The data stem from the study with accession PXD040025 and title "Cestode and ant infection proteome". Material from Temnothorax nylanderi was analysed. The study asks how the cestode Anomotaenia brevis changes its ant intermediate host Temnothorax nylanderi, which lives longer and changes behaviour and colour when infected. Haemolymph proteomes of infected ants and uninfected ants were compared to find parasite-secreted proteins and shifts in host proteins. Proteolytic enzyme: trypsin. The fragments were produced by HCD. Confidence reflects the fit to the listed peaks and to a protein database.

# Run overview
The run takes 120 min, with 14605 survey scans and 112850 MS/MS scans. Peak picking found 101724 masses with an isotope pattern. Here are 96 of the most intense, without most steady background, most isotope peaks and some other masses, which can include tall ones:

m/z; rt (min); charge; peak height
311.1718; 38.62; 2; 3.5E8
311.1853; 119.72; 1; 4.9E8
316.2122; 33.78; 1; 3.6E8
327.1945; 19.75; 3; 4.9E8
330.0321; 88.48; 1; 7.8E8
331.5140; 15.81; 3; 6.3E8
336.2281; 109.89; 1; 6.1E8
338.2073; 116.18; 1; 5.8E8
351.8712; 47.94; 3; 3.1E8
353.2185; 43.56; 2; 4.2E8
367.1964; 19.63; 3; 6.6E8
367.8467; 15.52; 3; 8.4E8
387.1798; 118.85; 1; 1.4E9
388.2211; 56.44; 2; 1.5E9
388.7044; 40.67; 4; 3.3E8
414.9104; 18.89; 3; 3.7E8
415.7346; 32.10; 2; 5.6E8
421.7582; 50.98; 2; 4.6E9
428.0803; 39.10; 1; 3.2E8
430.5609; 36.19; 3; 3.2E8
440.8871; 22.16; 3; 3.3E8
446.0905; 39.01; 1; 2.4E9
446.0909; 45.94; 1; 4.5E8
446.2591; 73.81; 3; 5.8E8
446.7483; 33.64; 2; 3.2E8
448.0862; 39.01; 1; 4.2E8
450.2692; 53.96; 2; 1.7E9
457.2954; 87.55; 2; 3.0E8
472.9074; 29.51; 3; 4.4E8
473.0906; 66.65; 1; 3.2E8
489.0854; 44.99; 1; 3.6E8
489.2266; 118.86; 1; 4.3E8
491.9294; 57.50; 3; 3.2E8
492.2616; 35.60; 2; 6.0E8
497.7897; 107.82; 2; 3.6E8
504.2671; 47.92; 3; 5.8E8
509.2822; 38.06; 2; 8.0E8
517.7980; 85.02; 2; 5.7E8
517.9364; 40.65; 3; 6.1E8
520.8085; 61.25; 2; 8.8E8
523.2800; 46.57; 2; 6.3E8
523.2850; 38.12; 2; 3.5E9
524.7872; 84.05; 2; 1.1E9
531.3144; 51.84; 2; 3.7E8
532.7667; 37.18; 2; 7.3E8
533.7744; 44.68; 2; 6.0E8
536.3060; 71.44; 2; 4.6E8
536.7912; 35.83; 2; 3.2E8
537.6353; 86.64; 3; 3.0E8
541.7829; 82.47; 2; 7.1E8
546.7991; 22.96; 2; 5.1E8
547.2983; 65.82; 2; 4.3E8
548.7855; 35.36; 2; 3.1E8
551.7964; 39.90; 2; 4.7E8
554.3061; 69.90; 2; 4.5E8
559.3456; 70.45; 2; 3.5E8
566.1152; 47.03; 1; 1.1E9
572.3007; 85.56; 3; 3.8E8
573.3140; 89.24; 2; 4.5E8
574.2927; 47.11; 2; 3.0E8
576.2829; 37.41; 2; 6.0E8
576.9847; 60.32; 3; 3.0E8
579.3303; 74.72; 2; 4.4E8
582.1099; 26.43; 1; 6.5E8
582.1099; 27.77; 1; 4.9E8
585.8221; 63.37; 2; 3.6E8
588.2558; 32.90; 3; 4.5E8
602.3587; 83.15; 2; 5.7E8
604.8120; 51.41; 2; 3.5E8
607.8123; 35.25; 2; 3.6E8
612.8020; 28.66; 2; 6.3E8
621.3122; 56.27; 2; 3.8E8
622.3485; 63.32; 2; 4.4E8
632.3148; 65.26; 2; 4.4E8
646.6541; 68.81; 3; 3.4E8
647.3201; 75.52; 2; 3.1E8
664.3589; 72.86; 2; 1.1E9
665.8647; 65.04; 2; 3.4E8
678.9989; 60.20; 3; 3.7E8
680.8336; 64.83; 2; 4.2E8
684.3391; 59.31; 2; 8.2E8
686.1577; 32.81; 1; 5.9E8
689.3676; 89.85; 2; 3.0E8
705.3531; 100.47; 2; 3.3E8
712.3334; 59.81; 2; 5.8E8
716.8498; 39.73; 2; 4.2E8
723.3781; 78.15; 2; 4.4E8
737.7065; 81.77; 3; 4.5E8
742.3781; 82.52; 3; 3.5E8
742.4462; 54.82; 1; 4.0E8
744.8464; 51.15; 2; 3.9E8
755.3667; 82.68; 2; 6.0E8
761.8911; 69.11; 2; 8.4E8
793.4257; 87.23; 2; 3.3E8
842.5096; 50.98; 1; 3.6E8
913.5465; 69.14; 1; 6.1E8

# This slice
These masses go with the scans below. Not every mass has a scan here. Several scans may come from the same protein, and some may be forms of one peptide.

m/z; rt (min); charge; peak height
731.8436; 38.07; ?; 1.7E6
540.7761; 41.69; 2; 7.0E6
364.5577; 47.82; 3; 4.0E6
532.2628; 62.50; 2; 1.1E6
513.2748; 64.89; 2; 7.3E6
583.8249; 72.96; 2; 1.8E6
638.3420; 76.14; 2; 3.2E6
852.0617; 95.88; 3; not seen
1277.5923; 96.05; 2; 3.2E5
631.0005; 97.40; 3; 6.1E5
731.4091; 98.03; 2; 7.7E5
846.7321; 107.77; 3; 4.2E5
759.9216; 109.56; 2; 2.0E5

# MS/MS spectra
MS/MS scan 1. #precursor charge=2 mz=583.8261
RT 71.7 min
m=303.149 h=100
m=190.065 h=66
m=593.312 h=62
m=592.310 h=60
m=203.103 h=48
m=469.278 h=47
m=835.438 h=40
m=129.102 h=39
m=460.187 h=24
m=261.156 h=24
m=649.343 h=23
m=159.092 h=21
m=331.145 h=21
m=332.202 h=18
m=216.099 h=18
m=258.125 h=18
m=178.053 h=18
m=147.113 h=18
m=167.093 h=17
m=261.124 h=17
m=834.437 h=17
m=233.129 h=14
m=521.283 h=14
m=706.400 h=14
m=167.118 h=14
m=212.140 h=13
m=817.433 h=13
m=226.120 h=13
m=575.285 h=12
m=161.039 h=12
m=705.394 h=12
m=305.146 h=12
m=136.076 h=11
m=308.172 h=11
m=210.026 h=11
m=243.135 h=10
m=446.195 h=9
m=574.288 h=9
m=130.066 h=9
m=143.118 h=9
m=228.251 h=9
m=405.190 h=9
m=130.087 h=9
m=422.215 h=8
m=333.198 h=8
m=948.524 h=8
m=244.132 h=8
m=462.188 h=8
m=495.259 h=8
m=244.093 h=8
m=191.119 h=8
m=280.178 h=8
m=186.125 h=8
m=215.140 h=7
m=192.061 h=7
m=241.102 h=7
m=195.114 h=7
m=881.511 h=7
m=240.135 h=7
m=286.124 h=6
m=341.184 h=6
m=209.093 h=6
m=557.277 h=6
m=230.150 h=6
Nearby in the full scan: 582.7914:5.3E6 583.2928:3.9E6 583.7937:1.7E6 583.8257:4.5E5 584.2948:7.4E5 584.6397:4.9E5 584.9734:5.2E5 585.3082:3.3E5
Peptide: GDLGIEIPPQK [fairly confident]
Protein: Pyruvate kinase (LOC112454404, A0A6J1PQE2, Temnothorax curvispinosus)
Peaks accounted for: y1-H2O (129.102) | y1-NH3 (130.087) | y1 (147.113) | y4 (469.278) | y8 (881.511)

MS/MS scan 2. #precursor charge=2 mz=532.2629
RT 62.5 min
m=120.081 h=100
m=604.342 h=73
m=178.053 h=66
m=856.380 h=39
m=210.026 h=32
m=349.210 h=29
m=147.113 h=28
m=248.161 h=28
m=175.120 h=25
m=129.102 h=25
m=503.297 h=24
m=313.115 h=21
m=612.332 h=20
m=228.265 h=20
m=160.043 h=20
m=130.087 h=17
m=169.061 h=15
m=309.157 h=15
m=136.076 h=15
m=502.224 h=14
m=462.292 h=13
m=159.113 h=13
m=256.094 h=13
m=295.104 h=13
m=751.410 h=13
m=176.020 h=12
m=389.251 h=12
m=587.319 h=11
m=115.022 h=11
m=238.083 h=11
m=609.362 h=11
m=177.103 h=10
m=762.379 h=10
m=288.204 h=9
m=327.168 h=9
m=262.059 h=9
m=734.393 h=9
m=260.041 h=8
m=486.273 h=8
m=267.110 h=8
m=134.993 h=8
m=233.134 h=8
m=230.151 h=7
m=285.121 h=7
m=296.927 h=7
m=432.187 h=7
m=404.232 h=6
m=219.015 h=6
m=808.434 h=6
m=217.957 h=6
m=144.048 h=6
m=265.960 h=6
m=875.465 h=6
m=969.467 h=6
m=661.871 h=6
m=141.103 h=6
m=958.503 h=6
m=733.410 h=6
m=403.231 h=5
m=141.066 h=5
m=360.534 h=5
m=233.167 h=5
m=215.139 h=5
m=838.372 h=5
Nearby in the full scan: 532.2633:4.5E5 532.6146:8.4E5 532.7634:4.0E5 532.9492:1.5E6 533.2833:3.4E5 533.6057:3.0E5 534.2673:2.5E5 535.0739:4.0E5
Peptide: [Gln->pyro-Glu]-QGSGFTNTLR [confident]
Protein: Pyruvate kinase (LOC112454404, A0A6J1PQE2, Temnothorax curvispinosus)
Peaks accounted for: immonium F (120.081) | a2 (141.066) | b2 (169.061) | y1 (175.120) | b3-H2O (238.083) | b3 (256.094) | a4 (285.121) | y2 (288.204) | b4-H2O (295.104) | b4 (313.115) | y3 (389.251) | y4-NH3 (486.273) | y4 (503.297) | y5-NH3 (587.319) | y5 (604.342) | y6-NH3 (734.393) | y6 (751.410) | y7 (808.434)

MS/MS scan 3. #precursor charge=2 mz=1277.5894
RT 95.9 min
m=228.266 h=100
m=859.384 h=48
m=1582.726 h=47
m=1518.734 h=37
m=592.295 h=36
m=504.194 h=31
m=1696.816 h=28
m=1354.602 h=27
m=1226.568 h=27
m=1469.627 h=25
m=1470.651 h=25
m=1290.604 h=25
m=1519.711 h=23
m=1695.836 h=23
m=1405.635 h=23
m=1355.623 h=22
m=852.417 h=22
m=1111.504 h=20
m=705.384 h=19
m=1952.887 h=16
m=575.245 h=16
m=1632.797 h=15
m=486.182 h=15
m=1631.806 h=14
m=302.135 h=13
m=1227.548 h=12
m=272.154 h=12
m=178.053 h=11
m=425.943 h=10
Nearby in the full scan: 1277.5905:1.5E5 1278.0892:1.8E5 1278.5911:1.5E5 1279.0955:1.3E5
Peptide: AETSDVANAILDGADC[Carbamidomethyl]VM[Oxidation]LSGETAK [fairly confident]
Protein: Pyruvate kinase (LOC112454404, A0A6J1PQE2, Temnothorax curvispinosus)
Peaks accounted for: b3 (302.135) | b5-H2O (486.182) | b5 (504.194) | y6 (592.295) | y7 (705.384) | y8 (852.417) | b9 (859.384) | y10 (1111.504) | y13-CH4SO (1290.604) | y13 (1354.602) | y14-CH4SO (1405.635) | y14 (1469.627) | y15 (1582.726) | y16-CH4SO (1631.806) | y16-CH4SO iso1 (1632.797)

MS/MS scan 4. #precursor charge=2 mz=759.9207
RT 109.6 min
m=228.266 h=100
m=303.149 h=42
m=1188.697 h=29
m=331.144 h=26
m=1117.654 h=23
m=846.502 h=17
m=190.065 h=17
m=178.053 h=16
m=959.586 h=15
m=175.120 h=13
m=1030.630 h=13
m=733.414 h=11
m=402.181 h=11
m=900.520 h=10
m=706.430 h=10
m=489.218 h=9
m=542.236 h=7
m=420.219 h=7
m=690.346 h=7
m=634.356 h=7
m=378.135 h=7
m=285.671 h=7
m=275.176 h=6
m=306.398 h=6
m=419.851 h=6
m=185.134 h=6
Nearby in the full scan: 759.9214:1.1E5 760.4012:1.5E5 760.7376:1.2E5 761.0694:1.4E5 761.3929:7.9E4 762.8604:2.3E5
Peptide: [Carbamidomethyl]-C[Carbamidomethyl]LASAIIVITTSGR [leaning]
Protein: Pyruvate kinase (LOC112454404, A0A6J1PQE2, Temnothorax curvispinosus), if the peptide is right
Peaks accounted for: y1 (175.120) | a1 (190.065) | a2 (303.149) | b2 (331.144) | b3 (402.181) | y4 (420.219) | b4 (489.218) | b5-H2O (542.236) | y6 (634.356) | y7 (733.414) | y8 (846.502) | y9 (959.586) | y10 (1030.630) | y11 (1117.654) | y12 (1188.697)

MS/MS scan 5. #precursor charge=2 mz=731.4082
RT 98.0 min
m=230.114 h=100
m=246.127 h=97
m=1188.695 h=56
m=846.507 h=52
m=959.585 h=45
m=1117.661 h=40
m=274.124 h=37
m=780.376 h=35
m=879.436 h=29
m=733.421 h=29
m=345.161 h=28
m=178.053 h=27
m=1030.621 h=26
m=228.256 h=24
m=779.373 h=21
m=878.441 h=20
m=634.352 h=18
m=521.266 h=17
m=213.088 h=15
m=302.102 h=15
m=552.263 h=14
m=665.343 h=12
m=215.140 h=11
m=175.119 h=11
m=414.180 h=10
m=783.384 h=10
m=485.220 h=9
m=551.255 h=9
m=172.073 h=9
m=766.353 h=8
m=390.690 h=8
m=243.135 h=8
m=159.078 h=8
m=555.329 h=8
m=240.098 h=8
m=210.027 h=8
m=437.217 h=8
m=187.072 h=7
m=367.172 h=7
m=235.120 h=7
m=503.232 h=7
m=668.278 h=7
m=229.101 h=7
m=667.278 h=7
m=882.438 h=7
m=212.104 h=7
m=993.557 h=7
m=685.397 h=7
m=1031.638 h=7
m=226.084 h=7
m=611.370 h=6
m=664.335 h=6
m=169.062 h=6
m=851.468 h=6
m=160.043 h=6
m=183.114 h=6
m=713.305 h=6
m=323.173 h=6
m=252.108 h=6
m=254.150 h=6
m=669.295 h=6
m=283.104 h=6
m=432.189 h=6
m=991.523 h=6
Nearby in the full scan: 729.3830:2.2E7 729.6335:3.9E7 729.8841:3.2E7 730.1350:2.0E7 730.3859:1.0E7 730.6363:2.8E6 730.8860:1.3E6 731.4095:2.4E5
Peptide: C[Carbamidomethyl]LASAIIVITTSGR [confident]
Protein: Pyruvate kinase (LOC112454404, A0A6J1PQE2, Temnothorax curvispinosus)
Peaks accounted for: AS internal (159.078) | y1 (175.119) | ASA-H2O internal (212.104) | IT internal (215.140) | ASA internal (230.114) | a2 (246.127) | b2 (274.124) | b3 (345.161) | b4-H2O (414.180) | b4 (432.189) | b5-H2O (485.220) | b5 (503.232) | y5 (521.266) | y6 (634.352) | y7 (733.421) | y8 (846.507) | y9 (959.585) | y10 (1030.621) | y11 (1117.661) | y12 (1188.695)

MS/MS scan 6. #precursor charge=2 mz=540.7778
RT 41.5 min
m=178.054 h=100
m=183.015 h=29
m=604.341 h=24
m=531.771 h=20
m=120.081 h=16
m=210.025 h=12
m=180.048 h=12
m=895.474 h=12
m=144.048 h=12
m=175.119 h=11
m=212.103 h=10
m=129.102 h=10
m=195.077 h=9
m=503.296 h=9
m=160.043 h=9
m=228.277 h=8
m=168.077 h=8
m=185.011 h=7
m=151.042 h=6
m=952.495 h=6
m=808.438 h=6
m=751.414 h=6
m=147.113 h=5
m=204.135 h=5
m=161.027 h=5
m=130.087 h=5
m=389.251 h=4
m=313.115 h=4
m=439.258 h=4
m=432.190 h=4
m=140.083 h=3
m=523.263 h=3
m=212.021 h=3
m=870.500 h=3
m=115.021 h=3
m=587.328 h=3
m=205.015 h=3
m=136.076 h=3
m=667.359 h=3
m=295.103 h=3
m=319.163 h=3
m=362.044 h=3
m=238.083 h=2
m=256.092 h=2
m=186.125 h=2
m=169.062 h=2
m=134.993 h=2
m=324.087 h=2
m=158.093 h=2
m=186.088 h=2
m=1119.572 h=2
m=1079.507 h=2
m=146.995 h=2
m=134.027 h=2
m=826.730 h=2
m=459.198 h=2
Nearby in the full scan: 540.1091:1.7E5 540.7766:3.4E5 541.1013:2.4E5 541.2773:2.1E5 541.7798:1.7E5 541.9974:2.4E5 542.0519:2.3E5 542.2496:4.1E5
Relative to scan 2, this peptide measures about 17.03 Da heavier. Shared peaks include that scan's y1, y3, y4, y5, y6 and y7. Shifted by that mass: scan 2's b2 to 186.088.
Peptide: QGSGFTNTLR [confident]
Protein: Pyruvate kinase (LOC112454404, A0A6J1PQE2, Temnothorax curvispinosus)
Peaks accounted for: immonium F (120.081) | a2 (158.093) | b2-H2O (168.077) | b2-NH3 (169.062) | y1 (175.119) | b2 (186.088) | b3-NH3 (256.092) | b4-NH3 (313.115) | y3 (389.251) | b5-H2O (459.198) | y4 (503.296) | precursor-H2O++ (531.771) | y5 (604.341) | y6 (751.414) | y7 (808.438) | y8 (895.474) | y9 (952.495)

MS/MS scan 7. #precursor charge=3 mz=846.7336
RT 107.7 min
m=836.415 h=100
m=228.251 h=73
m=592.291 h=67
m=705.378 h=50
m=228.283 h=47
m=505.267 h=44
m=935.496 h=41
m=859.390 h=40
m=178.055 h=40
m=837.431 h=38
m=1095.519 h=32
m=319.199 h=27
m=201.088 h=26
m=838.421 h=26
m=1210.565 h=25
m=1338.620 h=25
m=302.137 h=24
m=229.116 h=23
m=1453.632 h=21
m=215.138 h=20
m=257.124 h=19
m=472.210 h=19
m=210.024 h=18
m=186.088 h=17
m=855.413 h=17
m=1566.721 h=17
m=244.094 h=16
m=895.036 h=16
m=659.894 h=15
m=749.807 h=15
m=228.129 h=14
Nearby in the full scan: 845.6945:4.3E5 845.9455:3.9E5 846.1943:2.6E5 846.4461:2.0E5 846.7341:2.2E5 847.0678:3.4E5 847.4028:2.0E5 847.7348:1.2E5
Against scan 3, the neutral mass is about 15.99 Da lighter. Recurring here: scan 3's b3, b9, y6 and y7. Moved by the same mass: scan 3's y8 to 836.415, y10 to 1095.519, y13 to 1338.620, y14 to 1453.632, y15 to 1566.721.
Peptide: AETSDVANAILDGADC[Carbamidomethyl]VMLSGETAK [confident]
Protein: Pyruvate kinase (LOC112454404, A0A6J1PQE2, Temnothorax curvispinosus)
Peaks accounted for: AN internal (186.088) | b2 (201.088) | DGA internal (244.094) | ANA internal (257.124) | b3 (302.137) | y3 (319.199) | y5 (505.267) | y6 (592.291) | y7 (705.378) | y8 (836.415) | b9 (859.390) | y9 (935.496) | y10 (1095.519) | y11 (1210.565) | y13 (1338.620) | y14 (1453.632) | y15 (1566.721)

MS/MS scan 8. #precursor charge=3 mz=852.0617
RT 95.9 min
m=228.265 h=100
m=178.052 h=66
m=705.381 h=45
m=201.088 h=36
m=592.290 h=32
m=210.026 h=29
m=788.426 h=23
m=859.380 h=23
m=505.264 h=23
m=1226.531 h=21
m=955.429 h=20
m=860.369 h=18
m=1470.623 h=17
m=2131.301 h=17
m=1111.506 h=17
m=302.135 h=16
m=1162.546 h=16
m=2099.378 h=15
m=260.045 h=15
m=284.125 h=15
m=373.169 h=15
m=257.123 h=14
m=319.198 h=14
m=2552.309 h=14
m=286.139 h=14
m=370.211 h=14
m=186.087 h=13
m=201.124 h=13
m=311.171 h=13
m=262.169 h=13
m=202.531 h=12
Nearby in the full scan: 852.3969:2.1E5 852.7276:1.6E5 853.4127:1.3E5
Same neutral mass as scan 3, at another charge and at about the same time. The peaks in common include that scan's b3, b9, y6, y7 and y10.
Peptide: AETSDVANAILDGADC[Carbamidomethyl]VM[Oxidation]LSGETAK [fairly confident]
Protein: Pyruvate kinase (LOC112454404, A0A6J1PQE2, Temnothorax curvispinosus)
Peaks accounted for: b2 (201.088) | y2-NH3 (201.124) | ANA internal (257.123) | b3-H2O (284.125) | DVA internal (286.139) | b3 (302.135) | y3 (319.198) | ANAI internal (370.211) | y5 (505.264) | y6 (592.290) | y7 (705.381) | b9 (859.380) | b10-NH3 (955.429) | y10 (1111.506) | y11-CH4SO (1162.546) | y11 (1226.531)

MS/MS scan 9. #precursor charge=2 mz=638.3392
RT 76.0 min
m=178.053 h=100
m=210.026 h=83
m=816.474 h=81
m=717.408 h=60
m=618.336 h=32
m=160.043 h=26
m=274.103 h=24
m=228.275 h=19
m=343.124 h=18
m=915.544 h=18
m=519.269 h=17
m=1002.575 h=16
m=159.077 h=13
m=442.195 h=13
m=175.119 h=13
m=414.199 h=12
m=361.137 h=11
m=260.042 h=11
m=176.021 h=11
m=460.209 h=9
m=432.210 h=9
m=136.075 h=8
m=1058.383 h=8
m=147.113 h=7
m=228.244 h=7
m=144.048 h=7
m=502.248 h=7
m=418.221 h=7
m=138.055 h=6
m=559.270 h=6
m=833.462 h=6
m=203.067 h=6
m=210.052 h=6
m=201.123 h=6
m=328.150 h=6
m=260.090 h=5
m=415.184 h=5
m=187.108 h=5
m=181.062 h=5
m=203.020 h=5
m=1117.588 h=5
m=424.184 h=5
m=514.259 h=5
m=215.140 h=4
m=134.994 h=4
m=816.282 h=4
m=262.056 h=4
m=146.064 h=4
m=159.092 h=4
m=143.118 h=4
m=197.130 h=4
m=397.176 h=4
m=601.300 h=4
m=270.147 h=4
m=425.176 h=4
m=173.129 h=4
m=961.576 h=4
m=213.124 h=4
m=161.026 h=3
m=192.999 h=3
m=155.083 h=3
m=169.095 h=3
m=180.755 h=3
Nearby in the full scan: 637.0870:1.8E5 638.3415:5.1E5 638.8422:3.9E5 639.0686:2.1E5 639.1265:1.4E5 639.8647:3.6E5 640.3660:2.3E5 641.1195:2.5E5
Peptide: TGDSVVVVTGWR [confident]
Protein: Pyruvate kinase (LOC112454404, A0A6J1PQE2, Temnothorax curvispinosus)
Peaks accounted for: b2 (159.077) | immonium W (159.092) | VT-CO internal (173.129) | y1 (175.119) | SV internal (187.108) | VT internal (201.123) | DS internal (203.067) | GDS internal (260.090) | b3 (274.103) | b4-H2O (343.124) | b4 (361.137) | y3 (418.221) | a5 (432.210) | b5-H2O (442.195) | b5 (460.209) | y4-NH3 (502.248) | y4 (519.269) | b6 (559.270) | y5 (618.336) | y6 (717.408) | y7 (816.474) | y8 (915.544) | y9 (1002.575)

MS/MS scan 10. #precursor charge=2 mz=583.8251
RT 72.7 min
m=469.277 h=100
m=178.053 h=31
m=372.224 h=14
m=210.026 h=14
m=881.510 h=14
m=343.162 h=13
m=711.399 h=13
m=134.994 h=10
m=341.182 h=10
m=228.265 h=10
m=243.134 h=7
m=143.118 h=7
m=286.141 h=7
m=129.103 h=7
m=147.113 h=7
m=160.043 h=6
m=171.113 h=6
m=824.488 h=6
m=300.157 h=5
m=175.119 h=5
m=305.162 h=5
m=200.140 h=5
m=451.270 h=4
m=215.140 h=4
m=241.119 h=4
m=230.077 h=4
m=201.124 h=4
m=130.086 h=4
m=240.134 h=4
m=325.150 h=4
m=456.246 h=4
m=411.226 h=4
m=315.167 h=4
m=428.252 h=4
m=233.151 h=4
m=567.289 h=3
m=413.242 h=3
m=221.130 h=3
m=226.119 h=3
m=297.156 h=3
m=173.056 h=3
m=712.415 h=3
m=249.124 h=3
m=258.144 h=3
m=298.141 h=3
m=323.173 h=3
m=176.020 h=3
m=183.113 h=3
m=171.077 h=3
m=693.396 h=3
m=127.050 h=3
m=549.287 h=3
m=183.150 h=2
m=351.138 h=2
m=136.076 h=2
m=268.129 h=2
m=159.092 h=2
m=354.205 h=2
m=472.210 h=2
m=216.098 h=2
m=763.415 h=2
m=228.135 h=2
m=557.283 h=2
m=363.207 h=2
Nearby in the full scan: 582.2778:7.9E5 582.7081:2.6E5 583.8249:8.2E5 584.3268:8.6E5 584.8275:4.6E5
The same precursor as scan 1. Shared peaks include that scan's y1, y4 and y8.
Peptide: GDLGIEIPPQK [confident]
Protein: Pyruvate kinase (LOC112454404, A0A6J1PQE2, Temnothorax curvispinosus)
Peaks accounted for: y1-H2O (129.103) | y1-NH3 (130.086) | LG-CO internal (143.118) | y1 (147.113) | LG internal (171.113) | b2 (173.056) | IE-CO internal (215.140) | PQ internal (226.119) | IE internal (243.134) | a3 (258.144) | b3-H2O (268.129) | b3 (286.141) | GIE internal (300.157) | a4 (315.167) | PPQ internal (323.173) | b4-H2O (325.150) | b4 (343.162) | y3 (372.224) | LGIE internal (413.242) | a5 (428.252) | y4-H2O (451.270) | b5 (456.246) | y4 (469.277) | y6-H2O (693.396) | y6 (711.399) | y7 (824.488) | y8 (881.510)

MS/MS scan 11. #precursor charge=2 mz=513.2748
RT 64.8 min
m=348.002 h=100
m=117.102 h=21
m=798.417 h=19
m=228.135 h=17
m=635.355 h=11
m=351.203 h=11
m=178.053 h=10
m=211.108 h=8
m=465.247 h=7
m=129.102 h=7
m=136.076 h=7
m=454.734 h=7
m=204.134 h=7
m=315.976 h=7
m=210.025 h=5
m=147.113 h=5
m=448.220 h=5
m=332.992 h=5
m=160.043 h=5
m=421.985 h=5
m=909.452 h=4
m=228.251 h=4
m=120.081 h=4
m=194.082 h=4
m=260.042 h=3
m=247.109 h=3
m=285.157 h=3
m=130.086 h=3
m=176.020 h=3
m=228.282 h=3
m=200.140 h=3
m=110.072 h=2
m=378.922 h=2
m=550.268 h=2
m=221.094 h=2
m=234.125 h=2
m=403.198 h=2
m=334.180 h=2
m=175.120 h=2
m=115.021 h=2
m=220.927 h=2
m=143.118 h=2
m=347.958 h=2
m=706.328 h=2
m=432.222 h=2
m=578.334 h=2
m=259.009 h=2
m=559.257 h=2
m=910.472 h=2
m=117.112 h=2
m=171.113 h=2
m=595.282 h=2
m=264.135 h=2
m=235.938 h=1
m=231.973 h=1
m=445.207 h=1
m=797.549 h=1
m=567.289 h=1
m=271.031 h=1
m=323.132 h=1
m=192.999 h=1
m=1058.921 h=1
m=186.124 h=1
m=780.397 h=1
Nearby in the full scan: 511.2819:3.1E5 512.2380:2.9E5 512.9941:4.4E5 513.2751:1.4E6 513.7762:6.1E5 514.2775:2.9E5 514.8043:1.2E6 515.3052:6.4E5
Peptide: VQYGLNFGK [confident]
Protein: Pyruvate kinase (LOC112454404, A0A6J1PQE2, Temnothorax curvispinosus)
Peaks accounted for: immonium F (120.081) | y1-H2O (129.102) | y1-NH3 (130.086) | immonium Y (136.076) | y1 (147.113) | y2-H2O (186.124) | a2 (200.140) | y2 (204.134) | b2-NH3 (211.108) | b2 (228.135) | GLN internal (285.157) | y3-NH3 (334.180) | y3 (351.203) | GLNF internal (432.222) | b4 (448.220) | y4 (465.247) | y5 (578.334) | y6 (635.355) | y7 (798.417) | y8-NH3 (909.452)

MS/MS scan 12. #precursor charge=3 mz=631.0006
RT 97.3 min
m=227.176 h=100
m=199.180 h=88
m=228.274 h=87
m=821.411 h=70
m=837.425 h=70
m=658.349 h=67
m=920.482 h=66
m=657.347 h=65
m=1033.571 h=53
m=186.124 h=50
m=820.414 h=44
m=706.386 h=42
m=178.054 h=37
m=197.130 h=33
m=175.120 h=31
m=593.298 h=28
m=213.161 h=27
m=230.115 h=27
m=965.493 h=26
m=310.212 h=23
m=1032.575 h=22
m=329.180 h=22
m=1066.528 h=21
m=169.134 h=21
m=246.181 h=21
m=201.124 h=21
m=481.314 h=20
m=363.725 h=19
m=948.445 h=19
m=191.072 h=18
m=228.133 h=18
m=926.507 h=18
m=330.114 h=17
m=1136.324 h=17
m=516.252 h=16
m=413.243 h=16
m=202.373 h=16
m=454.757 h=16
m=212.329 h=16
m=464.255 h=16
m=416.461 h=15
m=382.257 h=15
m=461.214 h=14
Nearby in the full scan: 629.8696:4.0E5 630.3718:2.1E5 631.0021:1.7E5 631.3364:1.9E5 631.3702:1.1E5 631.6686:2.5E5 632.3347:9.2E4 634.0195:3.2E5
Peptide: VGKPVIC[Carbamidomethyl]ATQMLESMVK [confident]
Protein: Pyruvate kinase (LOC112454404, A0A6J1PQE2, Temnothorax curvispinosus)
Peaks accounted for: y2 (246.181) | PVI internal (310.212) | b8++ (413.243) | b9-H2O++ (454.757) | y4 (464.255) | b5 (481.314) | y5 (593.298) | y6 (706.386) | y7 (837.425) | b9 (926.507) | y8-NH3 (948.445) | y8 (965.493) | y9 (1066.528)

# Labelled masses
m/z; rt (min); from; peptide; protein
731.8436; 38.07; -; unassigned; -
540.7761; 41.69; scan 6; QGSGFTNTLR; Pyruvate kinase (A0A6J1PQE2)
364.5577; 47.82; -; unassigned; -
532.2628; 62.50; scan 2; [Gln->pyro-Glu]-QGSGFTNTLR; Pyruvate kinase (A0A6J1PQE2)
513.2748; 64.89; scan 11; VQYGLNFGK; Pyruvate kinase (A0A6J1PQE2)
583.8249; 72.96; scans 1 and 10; GDLGIEIPPQK; Pyruvate kinase (A0A6J1PQE2)
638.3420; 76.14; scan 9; TGDSVVVVTGWR; Pyruvate kinase (A0A6J1PQE2)
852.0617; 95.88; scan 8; AETSDVANAILDGADC[Carbamidomethyl]VM[Oxidation]LSGETAK; Pyruvate kinase (A0A6J1PQE2)
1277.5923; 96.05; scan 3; AETSDVANAILDGADC[Carbamidomethyl]VM[Oxidation]LSGETAK; Pyruvate kinase (A0A6J1PQE2)
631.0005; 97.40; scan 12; VGKPVIC[Carbamidomethyl]ATQMLESMVK; Pyruvate kinase (A0A6J1PQE2)
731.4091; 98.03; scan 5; C[Carbamidomethyl]LASAIIVITTSGR; Pyruvate kinase (A0A6J1PQE2)
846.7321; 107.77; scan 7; AETSDVANAILDGADC[Carbamidomethyl]VMLSGETAK; Pyruvate kinase (A0A6J1PQE2)
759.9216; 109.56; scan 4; [Carbamidomethyl]-C[Carbamidomethyl]LASAIIVITTSGR (uncertain); Pyruvate kinase (A0A6J1PQE2), if the peptide is right

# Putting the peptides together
- Scans 1, 2, 3, 5, 6, 7, 8, 9, 10, 11 and 12: 7 peptides of Pyruvate kinase (LOC112454404, A0A6J1PQE2, Temnothorax curvispinosus). These scans cover residues 293-303, 318-334, 341-365, 421-434, 488-496 and 503-524 of its 529 residues. Scan 4 may belong here too.